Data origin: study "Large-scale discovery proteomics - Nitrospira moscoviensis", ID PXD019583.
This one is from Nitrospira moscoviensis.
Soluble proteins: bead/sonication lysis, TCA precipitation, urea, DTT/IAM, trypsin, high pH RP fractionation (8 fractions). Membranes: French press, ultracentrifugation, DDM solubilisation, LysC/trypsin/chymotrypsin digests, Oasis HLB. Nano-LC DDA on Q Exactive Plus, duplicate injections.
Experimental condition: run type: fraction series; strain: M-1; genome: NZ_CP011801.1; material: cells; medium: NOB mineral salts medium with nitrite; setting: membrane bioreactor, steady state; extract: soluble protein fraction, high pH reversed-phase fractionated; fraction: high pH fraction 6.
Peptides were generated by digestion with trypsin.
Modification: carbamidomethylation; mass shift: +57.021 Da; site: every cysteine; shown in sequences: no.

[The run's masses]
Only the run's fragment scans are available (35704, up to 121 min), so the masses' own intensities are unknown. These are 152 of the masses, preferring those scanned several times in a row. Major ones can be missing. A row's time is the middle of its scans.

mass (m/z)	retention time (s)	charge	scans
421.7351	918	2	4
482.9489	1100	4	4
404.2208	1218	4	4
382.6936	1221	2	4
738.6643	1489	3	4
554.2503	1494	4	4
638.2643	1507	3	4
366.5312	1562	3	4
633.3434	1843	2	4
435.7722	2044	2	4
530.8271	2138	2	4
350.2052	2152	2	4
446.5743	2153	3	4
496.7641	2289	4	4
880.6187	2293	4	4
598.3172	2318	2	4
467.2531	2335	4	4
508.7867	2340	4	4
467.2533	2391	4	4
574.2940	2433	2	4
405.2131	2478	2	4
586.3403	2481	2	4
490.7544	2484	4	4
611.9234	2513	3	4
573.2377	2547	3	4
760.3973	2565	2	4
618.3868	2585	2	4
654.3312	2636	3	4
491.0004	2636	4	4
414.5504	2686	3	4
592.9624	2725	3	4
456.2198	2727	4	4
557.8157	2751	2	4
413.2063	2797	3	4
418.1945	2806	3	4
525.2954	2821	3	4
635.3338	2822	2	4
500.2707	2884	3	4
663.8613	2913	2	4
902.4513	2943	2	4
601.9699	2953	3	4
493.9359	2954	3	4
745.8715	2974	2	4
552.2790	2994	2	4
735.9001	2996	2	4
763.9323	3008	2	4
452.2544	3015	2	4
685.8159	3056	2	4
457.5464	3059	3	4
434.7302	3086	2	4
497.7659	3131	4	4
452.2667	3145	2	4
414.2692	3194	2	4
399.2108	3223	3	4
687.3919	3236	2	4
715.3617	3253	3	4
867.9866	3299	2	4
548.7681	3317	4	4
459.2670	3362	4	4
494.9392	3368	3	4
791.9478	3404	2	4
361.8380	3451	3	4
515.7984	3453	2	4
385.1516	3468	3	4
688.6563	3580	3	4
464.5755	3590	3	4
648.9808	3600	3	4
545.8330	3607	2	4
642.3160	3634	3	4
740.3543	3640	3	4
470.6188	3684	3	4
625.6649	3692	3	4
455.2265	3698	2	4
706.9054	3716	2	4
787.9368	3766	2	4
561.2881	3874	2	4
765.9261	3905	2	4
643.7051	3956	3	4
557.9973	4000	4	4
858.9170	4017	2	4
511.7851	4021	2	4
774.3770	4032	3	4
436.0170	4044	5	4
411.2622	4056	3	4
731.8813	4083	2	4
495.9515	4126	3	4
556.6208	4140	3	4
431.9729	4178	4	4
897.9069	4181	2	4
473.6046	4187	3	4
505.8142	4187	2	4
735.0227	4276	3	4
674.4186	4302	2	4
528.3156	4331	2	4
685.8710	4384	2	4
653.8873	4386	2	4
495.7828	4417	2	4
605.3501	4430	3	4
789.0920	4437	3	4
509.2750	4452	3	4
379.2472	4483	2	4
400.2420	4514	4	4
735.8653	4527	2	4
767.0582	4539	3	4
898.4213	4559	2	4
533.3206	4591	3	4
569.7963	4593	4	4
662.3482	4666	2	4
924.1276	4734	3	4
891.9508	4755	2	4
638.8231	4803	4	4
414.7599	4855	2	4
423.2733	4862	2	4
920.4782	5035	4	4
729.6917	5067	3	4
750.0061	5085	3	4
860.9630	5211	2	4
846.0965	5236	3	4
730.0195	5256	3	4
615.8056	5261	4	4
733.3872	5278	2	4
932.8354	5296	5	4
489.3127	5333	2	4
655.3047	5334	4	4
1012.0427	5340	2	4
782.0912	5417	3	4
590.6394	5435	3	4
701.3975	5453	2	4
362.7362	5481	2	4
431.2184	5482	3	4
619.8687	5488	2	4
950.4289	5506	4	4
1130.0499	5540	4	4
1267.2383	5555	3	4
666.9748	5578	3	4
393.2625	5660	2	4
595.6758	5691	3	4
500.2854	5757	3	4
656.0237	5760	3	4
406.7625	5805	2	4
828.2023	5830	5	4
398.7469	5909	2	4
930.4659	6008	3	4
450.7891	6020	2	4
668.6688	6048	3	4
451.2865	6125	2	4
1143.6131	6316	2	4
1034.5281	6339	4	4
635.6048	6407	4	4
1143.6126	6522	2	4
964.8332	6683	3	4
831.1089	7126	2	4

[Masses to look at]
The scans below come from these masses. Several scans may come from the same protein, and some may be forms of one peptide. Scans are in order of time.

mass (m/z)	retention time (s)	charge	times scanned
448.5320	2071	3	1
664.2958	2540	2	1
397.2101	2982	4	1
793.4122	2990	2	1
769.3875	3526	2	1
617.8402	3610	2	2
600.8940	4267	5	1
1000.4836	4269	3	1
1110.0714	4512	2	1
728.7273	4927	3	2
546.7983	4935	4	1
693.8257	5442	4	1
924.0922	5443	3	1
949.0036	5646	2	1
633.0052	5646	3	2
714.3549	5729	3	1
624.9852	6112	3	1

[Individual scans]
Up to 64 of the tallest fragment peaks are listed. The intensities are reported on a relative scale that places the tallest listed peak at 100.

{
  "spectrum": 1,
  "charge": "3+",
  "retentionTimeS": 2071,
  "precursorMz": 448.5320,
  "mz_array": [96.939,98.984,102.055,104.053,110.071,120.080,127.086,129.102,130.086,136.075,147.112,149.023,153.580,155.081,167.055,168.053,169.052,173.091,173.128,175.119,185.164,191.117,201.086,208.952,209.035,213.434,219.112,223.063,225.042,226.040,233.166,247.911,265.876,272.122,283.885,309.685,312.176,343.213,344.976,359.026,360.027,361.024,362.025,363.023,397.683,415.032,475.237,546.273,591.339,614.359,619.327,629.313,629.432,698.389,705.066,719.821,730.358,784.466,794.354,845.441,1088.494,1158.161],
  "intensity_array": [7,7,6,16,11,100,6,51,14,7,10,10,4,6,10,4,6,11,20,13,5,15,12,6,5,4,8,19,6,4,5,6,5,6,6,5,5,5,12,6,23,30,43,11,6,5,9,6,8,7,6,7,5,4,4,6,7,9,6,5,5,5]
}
Assignment: FAEAMTM[+15.9949]AYHR 98%
Matched peaks: 102.055 = immonium E, 104.053 = immonium M, 110.071 = immonium H, 120.080 = immonium F, 136.075 = immonium Y, 175.119 = y1, 191.117 = a2, 219.112 = b2, 272.122 = int AEA, 312.176 = y2, 397.683 = y6(2+), 475.237 = y3, 546.273 = y4, 629.313 = y5-CH4SO, 730.358 = y6-CH4SO, 794.354 = y6

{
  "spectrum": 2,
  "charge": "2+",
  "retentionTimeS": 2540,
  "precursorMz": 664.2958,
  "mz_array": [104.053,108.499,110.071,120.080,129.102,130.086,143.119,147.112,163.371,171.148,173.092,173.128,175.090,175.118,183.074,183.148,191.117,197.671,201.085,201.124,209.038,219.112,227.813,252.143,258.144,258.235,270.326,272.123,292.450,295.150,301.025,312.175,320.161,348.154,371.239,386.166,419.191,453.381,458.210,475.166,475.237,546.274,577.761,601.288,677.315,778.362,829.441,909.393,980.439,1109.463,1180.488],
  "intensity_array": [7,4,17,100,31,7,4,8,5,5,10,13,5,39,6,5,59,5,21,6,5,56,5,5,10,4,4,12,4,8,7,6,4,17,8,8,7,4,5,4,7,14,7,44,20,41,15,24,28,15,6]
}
Compared with scan 1, this peptide measures about 16.00 Da lighter. Recurring here: scan 1's b2, y1, y2, y3 and y4. Moved by the same mass: that scan's y6 to 778.362.
Assignment: FAEAMTMAYHR 99%
Matched peaks: 104.053 = immonium M, 110.071 = immonium H, 120.080 = immonium F, 173.092 = int AE-CO, 175.118 = y1, 183.074 = int AE-H2O, 191.117 = a2, 201.085 = int AE, 219.112 = b2, 272.123 = int AEA, 295.150 = y2-NH3, 312.175 = y2, 320.161 = a3, 348.154 = b3, 419.191 = b4, 458.210 = y3-NH3, 475.237 = y3, 546.274 = y4, 677.315 = y5, 778.362 = y6, 909.393 = y7, 980.439 = y8

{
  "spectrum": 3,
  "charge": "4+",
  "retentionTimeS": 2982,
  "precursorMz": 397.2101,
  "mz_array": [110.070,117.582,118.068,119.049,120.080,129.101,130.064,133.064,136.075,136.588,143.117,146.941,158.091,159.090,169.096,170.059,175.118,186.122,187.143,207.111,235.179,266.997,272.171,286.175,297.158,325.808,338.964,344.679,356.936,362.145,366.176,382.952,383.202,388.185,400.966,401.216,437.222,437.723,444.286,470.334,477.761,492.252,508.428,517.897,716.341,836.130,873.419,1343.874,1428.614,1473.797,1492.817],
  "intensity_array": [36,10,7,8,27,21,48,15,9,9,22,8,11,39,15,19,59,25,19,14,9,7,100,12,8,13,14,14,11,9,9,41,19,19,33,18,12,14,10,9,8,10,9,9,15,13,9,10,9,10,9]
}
Assignment: NVHDLHIWAVEPR 90%
Matched peaks: 110.070 = immonium H, 136.588 = y2(2+), 158.091 = y1-NH3, 159.090 = immonium W, 175.118 = y1, 186.122 = a2, 272.171 = y2, 366.176 = int HDL, 383.202 = y3-H2O, 401.216 = y3, 716.341 = b6

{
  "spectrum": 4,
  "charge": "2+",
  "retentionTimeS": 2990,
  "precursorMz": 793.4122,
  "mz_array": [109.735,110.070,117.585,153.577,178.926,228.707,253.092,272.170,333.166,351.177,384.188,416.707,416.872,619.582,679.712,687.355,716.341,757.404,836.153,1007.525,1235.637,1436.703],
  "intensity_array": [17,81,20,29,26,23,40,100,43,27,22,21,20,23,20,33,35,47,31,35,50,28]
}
Assignment: NVHDLHIWAVEPR 90%
Matched peaks: 110.070 = immonium H, 253.092 = int HD, 272.170 = y2, 333.166 = b3-H2O, 351.177 = b3, 384.188 = y3-NH3, 716.341 = b6, 757.404 = y6, 1007.525 = y8, 1235.637 = y10

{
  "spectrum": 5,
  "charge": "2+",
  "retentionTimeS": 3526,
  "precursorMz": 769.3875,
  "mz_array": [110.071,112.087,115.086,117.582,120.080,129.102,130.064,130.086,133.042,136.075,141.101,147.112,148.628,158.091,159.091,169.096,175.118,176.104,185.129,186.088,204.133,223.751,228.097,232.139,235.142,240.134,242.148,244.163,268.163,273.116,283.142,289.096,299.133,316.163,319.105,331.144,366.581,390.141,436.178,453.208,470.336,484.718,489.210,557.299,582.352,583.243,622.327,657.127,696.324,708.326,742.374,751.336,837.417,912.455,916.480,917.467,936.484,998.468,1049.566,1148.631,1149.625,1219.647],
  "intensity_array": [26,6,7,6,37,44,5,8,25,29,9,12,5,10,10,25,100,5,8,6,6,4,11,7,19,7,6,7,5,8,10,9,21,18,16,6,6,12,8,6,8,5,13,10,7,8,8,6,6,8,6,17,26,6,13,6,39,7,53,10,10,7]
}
Assignment: TGCAVLVNTSFNVR 99%
Matched peaks: 112.087 = immonium R-NH3, 120.080 = immonium F, 133.042 = immonium C(cam), 158.091 = y1-NH3, 175.118 = y1, 289.096 = int GCA, 319.105 = b3, 331.144 = int CAV, 390.141 = b4, 489.210 = b5, 622.327 = y5, 837.417 = y7, 936.484 = y8, 1049.566 = y9, 1148.631 = y10, 1149.625 = y10+i

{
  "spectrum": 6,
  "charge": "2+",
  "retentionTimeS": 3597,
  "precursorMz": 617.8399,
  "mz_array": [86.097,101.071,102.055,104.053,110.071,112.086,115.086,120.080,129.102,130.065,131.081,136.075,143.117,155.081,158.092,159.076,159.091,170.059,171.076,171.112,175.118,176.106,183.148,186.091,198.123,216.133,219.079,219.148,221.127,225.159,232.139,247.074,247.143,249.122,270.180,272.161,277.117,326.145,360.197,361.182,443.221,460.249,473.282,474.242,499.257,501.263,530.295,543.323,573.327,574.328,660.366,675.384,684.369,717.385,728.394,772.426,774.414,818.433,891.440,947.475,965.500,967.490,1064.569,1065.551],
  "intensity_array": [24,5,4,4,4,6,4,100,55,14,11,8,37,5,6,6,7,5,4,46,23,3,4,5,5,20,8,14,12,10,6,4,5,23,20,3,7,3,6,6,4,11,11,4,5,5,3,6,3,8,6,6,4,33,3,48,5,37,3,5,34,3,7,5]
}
Assignment: GIVFTGSIVGER 99%
Matched peaks: 86.097 = immonium L/I, 102.055 = immonium E, 112.086 = immonium R-NH3, 120.080 = immonium F, 131.081 = int TG-CO, 143.117 = a2, 158.092 = y1-NH3, 159.076 = int TG, 171.112 = b2, 175.118 = y1, 219.148 = int VF-CO, 221.127 = int FT-CO, 247.143 = int VF, 249.122 = int FT, 270.180 = b3, 361.182 = y3, 443.221 = y4-NH3, 460.249 = y4, 573.327 = y5, 660.366 = y6, 717.385 = y7, 818.433 = y8, 965.500 = y9, 1064.569 = y10

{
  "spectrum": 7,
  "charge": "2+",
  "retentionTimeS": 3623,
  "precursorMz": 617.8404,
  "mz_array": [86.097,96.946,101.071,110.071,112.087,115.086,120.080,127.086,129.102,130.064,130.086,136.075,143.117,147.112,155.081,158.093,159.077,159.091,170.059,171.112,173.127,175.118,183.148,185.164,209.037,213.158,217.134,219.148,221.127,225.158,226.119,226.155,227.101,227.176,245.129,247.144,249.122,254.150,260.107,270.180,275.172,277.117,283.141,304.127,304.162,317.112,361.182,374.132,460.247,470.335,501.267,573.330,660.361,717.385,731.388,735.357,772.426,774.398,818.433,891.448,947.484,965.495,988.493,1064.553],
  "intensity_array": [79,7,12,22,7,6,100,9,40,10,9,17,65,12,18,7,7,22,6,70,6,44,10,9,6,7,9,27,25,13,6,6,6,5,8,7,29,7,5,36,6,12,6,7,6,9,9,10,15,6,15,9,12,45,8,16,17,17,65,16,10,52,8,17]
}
The same precursor as scan 6 and at about the same time. The peaks in common include scan 6's y3, y4, y5, y6, y7, y8, y9 and y10.
Assignment: GIVFTGSIVGER 99%
Matched peaks: 86.097 = immonium L/I, 112.087 = immonium R-NH3, 120.080 = immonium F, 143.117 = a2, 158.093 = y1-NH3, 159.077 = int TG, 171.112 = b2, 175.118 = y1, 185.164 = int IV-CO, 213.158 = int IV, 219.148 = int VF-CO, 221.127 = int FT-CO, 247.144 = int VF, 249.122 = int FT, 270.180 = b3, 304.162 = y2, 361.182 = y3, 460.247 = y4, 573.330 = y5, 660.361 = y6, 717.385 = y7, 818.433 = y8, 947.484 = y9-H2O, 965.495 = y9, 1064.553 = y10

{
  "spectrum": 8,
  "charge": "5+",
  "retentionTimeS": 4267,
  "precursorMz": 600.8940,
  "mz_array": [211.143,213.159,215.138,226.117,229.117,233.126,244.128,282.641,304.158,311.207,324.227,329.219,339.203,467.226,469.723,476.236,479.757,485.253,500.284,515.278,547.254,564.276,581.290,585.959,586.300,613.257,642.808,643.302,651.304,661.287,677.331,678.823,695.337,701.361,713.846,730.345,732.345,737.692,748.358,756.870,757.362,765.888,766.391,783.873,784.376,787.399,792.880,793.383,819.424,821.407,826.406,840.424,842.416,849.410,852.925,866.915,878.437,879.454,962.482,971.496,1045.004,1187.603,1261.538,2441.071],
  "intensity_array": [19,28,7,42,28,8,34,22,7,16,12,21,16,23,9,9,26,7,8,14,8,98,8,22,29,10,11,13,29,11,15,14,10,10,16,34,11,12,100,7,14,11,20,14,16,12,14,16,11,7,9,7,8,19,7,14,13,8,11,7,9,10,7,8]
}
Assignment: VGSLPILFGEHHESHAASAFYPSPYER picked at isotope +2 60%
Matched peaks: 226.117 = b3-H2O, 244.128 = b3, 282.641 = y4(2+), 304.158 = y2, 324.227 = int LPI, 339.203 = b4-H2O, 467.226 = y3, 547.254 = y4-NH3, 564.276 = y4, 651.304 = y5, 730.345 = y6-H2O, 748.358 = y6

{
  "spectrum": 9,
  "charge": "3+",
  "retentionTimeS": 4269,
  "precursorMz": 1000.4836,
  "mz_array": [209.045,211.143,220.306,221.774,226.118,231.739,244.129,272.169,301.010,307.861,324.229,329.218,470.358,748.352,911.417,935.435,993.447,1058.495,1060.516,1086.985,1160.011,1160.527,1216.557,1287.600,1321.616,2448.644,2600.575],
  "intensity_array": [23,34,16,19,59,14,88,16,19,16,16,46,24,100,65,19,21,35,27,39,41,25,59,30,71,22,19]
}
Assignment: VGSLPILFGEHHESHAASAFYPSPYER picked at isotope +1 90%
Matched peaks: 211.143 = int LP, 226.118 = b3-H2O, 244.129 = b3, 324.229 = int LPI, 748.352 = y6, 911.417 = y7, 993.447 = y17(2+), 1058.495 = y8, 1160.011 = y20(2+), 1216.557 = y10, 1287.600 = y11, 1321.616 = y23(2+)

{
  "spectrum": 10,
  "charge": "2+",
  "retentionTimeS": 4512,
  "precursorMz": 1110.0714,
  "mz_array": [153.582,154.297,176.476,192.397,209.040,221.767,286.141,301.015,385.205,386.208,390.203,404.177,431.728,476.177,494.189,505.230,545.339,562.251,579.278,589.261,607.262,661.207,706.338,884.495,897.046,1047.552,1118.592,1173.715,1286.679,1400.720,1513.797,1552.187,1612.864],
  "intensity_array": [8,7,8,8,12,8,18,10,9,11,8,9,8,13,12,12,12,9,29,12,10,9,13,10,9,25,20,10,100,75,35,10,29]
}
Assignment: TGYDGIVINPAAYTHTSVAIR 90%
Matched peaks: 286.141 = int DGI, 385.205 = int DGIV, 476.177 = b5-H2O, 494.189 = b5, 545.339 = y5, 579.278 = a6, 589.261 = b6-H2O, 607.262 = b6, 706.338 = b7, 884.495 = y8, 1047.552 = y9, 1118.592 = y10, 1286.679 = y12, 1400.720 = y13, 1513.797 = y14, 1612.864 = y15

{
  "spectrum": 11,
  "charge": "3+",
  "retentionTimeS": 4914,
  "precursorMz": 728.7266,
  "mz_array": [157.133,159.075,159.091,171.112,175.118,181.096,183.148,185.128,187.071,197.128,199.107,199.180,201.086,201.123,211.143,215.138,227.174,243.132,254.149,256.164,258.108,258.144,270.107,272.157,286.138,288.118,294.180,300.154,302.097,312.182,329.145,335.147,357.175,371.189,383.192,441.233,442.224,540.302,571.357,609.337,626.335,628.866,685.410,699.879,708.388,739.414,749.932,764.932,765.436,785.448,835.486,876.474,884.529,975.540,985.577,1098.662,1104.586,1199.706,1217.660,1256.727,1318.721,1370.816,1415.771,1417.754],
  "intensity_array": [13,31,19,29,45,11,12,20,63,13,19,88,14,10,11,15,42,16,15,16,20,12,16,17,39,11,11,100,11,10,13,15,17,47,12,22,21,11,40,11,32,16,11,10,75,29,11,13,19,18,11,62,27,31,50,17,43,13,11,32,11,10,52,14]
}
Assignment: DALAAVDLPTIEVHLSNIHR 99%
Matched peaks: 157.133 = int AL-CO, 159.075 = a2, 171.112 = int AV, 175.118 = y1, 181.096 = int PT-H2O, 183.148 = int LP-CO, 185.128 = int AL, 187.071 = b2, 197.128 = int TI-H2O, 199.107 = int PT, 201.123 = int LS, 211.143 = int LP, 215.138 = int TI, 243.132 = int IE, 256.164 = int ALA, 272.157 = a3, 286.138 = int AVD, 300.154 = b3, 357.175 = int AAVD, 371.189 = b4, 441.233 = int PTIE, 442.224 = b5, 540.302 = int PTIEV, 609.337 = y10(2+), 626.335 = y5, 699.879 = y12-NH3(2+), 708.388 = y12(2+), 739.414 = y6, 764.932 = y13(2+), 765.436 = y13(2+)+i, 876.474 = y7, 975.540 = y8, 1104.586 = y9, 1217.660 = y10, 1318.721 = y11, 1415.771 = y12

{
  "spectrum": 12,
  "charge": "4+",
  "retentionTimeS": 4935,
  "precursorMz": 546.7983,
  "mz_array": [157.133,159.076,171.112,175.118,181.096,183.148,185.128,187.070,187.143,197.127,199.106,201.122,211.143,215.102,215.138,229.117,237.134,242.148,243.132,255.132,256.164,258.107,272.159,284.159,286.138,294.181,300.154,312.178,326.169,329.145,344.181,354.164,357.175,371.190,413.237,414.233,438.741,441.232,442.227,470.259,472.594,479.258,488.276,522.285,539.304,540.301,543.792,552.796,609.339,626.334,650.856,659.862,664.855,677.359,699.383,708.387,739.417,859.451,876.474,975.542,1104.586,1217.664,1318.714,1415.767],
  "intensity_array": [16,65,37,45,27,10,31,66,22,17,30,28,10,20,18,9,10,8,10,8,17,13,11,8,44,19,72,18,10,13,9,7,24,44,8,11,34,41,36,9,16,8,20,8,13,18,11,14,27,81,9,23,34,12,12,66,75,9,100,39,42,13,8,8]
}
The same neutral mass as scan 11, in a different charge state and at about the same time. Shared peaks include that scan's y7, y8, y9, y10, y10(2+), y11, y12 and y12(2+).
Assignment: DALAAVDLPTIEVHLSNIHR 99%
Matched peaks: 157.133 = int AL-CO, 159.076 = a2, 171.112 = int AV, 175.118 = y1, 181.096 = int PT-H2O, 183.148 = int LP-CO, 185.128 = int AL, 187.070 = b2, 187.143 = int TI-CO, 197.127 = int TI-H2O, 199.106 = int PT, 201.122 = int LS, 211.143 = int LP, 215.102 = int VD, 215.138 = int TI, 229.117 = int DL, 237.134 = int VH, 242.148 = int AAV, 243.132 = int IE, 256.164 = int ALA, 272.159 = a3, 286.138 = int AVD, 300.154 = b3, 312.178 = y2, 326.169 = int DLP, 344.181 = int TIE, 357.175 = int AAVD, 371.190 = b4, 414.233 = a5, 438.741 = y7(2+), 441.232 = int PTIE, 442.227 = b5, 472.594 = y12(3+), 479.258 = int IEVH, 488.276 = y8(2+), 539.304 = y4, 540.301 = int PTIEV, 543.792 = y9-H2O(2+), 552.796 = y9(2+), 609.339 = y10(2+), 626.334 = y5, 650.856 = y11-H2O(2+), 659.862 = y11(2+), 677.359 = int PTIEVH, 699.383 = y12-H2O(2+), 708.387 = y12(2+), 739.417 = y6, 859.451 = y7-NH3, 876.474 = y7, 975.542 = y8, 1104.586 = y9, 1217.664 = y10, 1318.714 = y11, 1415.767 = y12

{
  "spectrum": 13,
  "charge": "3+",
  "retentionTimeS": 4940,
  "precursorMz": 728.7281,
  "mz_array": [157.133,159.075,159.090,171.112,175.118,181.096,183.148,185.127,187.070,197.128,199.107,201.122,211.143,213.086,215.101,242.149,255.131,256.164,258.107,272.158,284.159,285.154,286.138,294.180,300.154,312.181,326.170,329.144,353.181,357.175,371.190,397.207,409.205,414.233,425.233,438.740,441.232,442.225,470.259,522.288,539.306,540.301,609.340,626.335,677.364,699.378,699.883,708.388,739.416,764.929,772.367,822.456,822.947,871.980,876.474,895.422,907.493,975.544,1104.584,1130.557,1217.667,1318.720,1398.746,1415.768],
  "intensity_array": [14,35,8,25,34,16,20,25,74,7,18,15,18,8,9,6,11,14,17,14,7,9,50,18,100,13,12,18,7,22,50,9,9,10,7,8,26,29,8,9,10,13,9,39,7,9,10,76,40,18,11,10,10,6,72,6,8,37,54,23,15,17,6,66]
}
Same neutral mass as scan 12, at another charge and at about the same time. The peaks in common include scan 12's y7(2+), y8, y9, y10, y10(2+), y11, y12 and y12(2+).
Assignment: DALAAVDLPTIEVHLSNIHR 99%
Matched peaks: 157.133 = int AL-CO, 159.075 = a2, 171.112 = int AV, 175.118 = y1, 181.096 = int PT-H2O, 183.148 = int LP-CO, 185.127 = int AL, 187.070 = b2, 199.107 = int PT, 201.122 = int LS, 211.143 = int LP, 215.101 = int VD, 242.149 = int AAV, 256.164 = int ALA, 272.158 = a3, 286.138 = int AVD, 300.154 = b3, 326.170 = int DLP, 353.181 = b4-H2O, 357.175 = int AAVD, 371.190 = b4, 414.233 = a5, 438.740 = y7(2+), 441.232 = int PTIE, 442.225 = b5, 539.306 = y4, 540.301 = int PTIEV, 609.340 = y10(2+), 626.335 = y5, 699.378 = y12-H2O(2+), 699.883 = y12-H2O(2+)+i, 708.388 = y12(2+), 739.416 = y6, 764.929 = y13(2+), 871.980 = y15(2+), 876.474 = y7, 907.493 = y16(2+), 975.544 = y8, 1104.584 = y9, 1217.667 = y10, 1318.720 = y11, 1398.746 = y12-NH3, 1415.768 = y12

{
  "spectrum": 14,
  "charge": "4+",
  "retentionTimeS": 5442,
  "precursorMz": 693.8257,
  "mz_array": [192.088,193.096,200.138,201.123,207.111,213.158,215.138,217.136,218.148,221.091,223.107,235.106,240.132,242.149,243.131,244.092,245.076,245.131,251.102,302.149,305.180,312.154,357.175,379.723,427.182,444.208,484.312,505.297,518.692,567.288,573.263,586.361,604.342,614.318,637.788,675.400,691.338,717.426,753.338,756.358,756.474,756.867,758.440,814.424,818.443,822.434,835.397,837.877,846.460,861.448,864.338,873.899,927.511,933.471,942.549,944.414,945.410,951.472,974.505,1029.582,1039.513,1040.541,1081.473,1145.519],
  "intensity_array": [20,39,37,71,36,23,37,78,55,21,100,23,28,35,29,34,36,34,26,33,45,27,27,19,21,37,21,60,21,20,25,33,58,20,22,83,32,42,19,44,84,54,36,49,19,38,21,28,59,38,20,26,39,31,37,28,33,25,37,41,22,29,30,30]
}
Assignment: AKQFTDLGYAYSETLHFDDWYAK picked at isotope +3 90%
Matched peaks: 200.138 = b2, 201.123 = y2-NH3, 218.148 = y2, 567.288 = y4, 691.338 = b6, 756.358 = y12(2+), 837.877 = y13(2+), 861.448 = b8, 944.414 = y7, 945.410 = y7+i, 1081.473 = y8

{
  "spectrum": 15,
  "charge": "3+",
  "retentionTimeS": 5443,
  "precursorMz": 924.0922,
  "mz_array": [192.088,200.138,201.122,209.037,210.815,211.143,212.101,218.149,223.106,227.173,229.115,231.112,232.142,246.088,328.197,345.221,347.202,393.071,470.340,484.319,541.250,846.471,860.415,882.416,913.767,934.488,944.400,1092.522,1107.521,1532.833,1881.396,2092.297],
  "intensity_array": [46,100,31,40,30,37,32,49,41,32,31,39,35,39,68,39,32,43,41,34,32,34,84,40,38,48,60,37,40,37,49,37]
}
Assignment: AKQFTDLGYAYSETLHFDDWYAK picked at isotope +1 60%
Matched peaks: 200.138 = b2, 201.122 = y2-NH3, 218.149 = y2, 328.197 = b3

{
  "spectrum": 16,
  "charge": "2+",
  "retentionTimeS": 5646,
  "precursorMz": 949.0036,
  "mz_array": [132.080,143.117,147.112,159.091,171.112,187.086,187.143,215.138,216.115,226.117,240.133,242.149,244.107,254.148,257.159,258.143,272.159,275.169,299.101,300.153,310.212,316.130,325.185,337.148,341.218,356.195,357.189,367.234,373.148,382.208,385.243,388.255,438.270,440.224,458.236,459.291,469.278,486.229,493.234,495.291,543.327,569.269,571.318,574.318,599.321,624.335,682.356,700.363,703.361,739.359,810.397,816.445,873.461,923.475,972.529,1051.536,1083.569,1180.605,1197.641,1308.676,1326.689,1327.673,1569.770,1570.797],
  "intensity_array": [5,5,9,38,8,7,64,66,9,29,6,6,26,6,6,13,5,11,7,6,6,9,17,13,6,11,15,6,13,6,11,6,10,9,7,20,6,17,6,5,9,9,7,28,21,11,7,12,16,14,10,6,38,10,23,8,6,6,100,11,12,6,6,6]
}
Assignment: TLLGWEPQVGLEDALQK 99%
Matched peaks: 143.117 = int LG-CO, 147.112 = y1, 159.091 = immonium W, 171.112 = int LG, 187.143 = a2, 215.138 = b2, 226.117 = int PQ, 242.149 = int LQ, 244.107 = int GW, 257.159 = y2-H2O, 258.143 = y2-NH3, 275.169 = y2, 300.153 = int GLE, 310.212 = b3-H2O, 316.130 = int WE, 325.185 = int PQV, 357.189 = int LGW, 367.234 = b4-H2O, 373.148 = int GWE, 382.208 = int PQVG, 385.243 = b4, 388.255 = y3, 459.291 = y4, 486.229 = int LGWE, 495.291 = int PQVGL, 543.327 = a5, 571.318 = b5, 574.318 = y5, 599.321 = y11(2+), 624.335 = int PQVGLE, 682.356 = b6-H2O, 700.363 = b6, 703.361 = y6, 816.445 = y7, 873.461 = y8, 972.529 = y9, 1083.569 = y10-NH3, 1180.605 = y11-NH3, 1197.641 = y11, 1308.676 = y12-H2O, 1326.689 = y12, 1569.770 = y14

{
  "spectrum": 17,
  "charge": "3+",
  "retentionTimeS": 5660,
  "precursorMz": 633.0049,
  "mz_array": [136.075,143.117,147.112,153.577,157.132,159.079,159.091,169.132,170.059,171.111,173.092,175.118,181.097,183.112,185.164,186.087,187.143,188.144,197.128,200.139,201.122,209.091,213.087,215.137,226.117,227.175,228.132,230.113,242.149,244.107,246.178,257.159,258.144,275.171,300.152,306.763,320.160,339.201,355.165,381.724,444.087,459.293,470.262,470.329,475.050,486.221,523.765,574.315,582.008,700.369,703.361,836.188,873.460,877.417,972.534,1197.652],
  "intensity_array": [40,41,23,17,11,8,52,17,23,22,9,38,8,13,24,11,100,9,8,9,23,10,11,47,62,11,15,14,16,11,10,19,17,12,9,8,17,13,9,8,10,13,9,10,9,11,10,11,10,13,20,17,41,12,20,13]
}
The same neutral mass as scan 16, at another charge and at about the same time. Shared peaks include that scan's y1, y2, y4, y5, y6, y8, y9 and y11.
Assignment: TLLGWEPQVGLEDALQK 99%
Matched peaks: 147.112 = y1, 159.091 = immonium W, 187.143 = a2, 197.128 = b2-H2O, 215.137 = b2, 257.159 = y2-H2O, 258.144 = y2-NH3, 275.171 = y2, 300.152 = int GLE, 459.293 = y4, 574.315 = y5, 700.369 = b6, 703.361 = y6, 873.460 = y8, 972.534 = y9, 1197.652 = y11

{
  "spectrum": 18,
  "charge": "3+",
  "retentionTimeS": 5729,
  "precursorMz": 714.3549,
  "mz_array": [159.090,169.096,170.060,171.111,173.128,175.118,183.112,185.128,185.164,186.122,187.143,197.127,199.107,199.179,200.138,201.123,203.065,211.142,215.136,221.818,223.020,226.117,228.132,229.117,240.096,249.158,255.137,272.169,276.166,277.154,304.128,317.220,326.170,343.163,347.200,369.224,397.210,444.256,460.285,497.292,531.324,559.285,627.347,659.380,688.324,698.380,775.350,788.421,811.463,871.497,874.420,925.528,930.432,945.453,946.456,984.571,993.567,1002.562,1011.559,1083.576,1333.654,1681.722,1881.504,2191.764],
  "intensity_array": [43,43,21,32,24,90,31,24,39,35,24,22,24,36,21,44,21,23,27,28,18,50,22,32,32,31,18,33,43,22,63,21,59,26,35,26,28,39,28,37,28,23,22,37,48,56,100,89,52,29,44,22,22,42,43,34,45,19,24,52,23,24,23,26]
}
Assignment: GTYLGPAFSDETIEQALATR picked at isotope +1 90%
Matched peaks: 175.118 = y1, 226.117 = int GPA, 276.166 = y2, 304.128 = b3-H2O, 347.200 = y3, 460.285 = y4, 531.324 = y5, 659.380 = y6, 788.421 = y7, 1002.562 = y9, 1333.654 = y12

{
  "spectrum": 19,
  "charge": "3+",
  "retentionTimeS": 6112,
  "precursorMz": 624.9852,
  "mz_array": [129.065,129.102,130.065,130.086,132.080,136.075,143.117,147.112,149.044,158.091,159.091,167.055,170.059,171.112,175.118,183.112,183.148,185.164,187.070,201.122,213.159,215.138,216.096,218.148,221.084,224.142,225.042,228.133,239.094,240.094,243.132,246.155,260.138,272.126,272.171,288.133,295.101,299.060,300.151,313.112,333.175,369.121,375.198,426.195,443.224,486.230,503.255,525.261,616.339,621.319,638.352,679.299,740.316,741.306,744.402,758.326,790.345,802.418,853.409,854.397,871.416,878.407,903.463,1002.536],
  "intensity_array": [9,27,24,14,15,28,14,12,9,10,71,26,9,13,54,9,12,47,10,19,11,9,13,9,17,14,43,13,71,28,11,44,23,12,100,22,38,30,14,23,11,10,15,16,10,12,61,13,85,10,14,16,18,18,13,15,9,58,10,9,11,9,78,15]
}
Assignment: QSNLEGELVTWIQEAR 99%
Matched peaks: 158.091 = y1-NH3, 159.091 = immonium W, 175.118 = y1, 183.112 = int VT-H2O, 185.164 = int LV-CO, 187.070 = int EG, 201.122 = int VT, 213.159 = int LV, 215.138 = int LE-CO, 216.096 = b2, 228.133 = int NL, 243.132 = int LE, 246.155 = y2, 260.138 = int TW-CO, 288.133 = int TW, 300.151 = int LEG, 313.112 = b3-NH3, 375.198 = y3, 426.195 = b4-NH3, 443.224 = b4, 486.230 = y4-NH3, 503.255 = y4, 616.339 = y5, 740.316 = b7-H2O, 741.306 = b7-NH3, 758.326 = b7, 802.418 = y6, 853.409 = b8-H2O, 871.416 = b8, 903.463 = y7, 1002.536 = y8

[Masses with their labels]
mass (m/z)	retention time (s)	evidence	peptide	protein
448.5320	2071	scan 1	FAEAMTM[+15.9949]AYHR	Uxs
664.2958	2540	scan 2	FAEAMTMAYHR	Uxs
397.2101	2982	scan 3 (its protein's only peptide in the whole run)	NVHDLHIWAVEPR	zitB (rests on one peptide)
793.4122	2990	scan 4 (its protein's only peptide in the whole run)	NVHDLHIWAVEPR	zitB (rests on one peptide)
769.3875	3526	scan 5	TGCAVLVNTSFNVR	Carbamoyltransferase (A0A0K2G849)
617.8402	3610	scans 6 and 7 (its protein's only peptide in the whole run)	GIVFTGSIVGER	2-oxoadipate dioxygenase/decarboxylase (A0A0K2GIL1) (rests on one peptide)
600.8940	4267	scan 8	VGSLPILFGEHHESHAASAFYPSPYER picked at isotope +2 (uncertain)	Carbamoyltransferase (A0A0K2G849), if the peptide is right
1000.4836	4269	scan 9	VGSLPILFGEHHESHAASAFYPSPYER picked at isotope +1	Carbamoyltransferase (A0A0K2G849)
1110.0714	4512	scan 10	TGYDGIVINPAAYTHTSVAIR	aroQ
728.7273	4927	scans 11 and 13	DALAAVDLPTIEVHLSNIHR	aroQ
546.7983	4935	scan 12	DALAAVDLPTIEVHLSNIHR	aroQ
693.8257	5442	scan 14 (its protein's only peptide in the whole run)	AKQFTDLGYAYSETLHFDDWYAK picked at isotope +3	2-oxoadipate dioxygenase/decarboxylase (A0A0K2GIL1) (rests on one peptide)
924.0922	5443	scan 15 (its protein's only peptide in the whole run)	AKQFTDLGYAYSETLHFDDWYAK picked at isotope +1 (uncertain)	2-oxoadipate dioxygenase/decarboxylase (A0A0K2GIL1), if the peptide is right (rests on one peptide)
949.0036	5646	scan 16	TLLGWEPQVGLEDALQK	Uxs
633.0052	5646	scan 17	TLLGWEPQVGLEDALQK	Uxs
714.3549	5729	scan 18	GTYLGPAFSDETIEQALATR picked at isotope +1	Carbamoyltransferase (A0A0K2G849)
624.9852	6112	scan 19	QSNLEGELVTWIQEAR	aroQ

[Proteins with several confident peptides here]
- Scans 1, 2, 16 and 17: 2 peptides of UDP-glucuronate decarboxylase (Uxs, A0A0K2GFL2). These scans cover residues 151-161 and 308-324 of its 339 residues.
- Scans 5, 9 and 18: 3 peptides of Carbamoyltransferase (NITMOv2_0344, A0A0K2G849). These scans cover residues 124-150, 371-390 and 551-564 of its 615 residues. Scan 8 may belong here too.
- Scans 6, 7 and 14: 2 peptides of 2-oxoadipate dioxygenase/decarboxylase (NITMOv2_4410, A0A0K2GIL1). These scans cover residues 57-79 and 138-149 of its 198 residues. Scan 15 may belong here too.
- Scans 10, 11, 12, 13 and 19: 3 peptides of 3-dehydroquinate dehydratase (aroQ, A0A0K2GD24). These scans cover residues 50-106 of its 165 residues.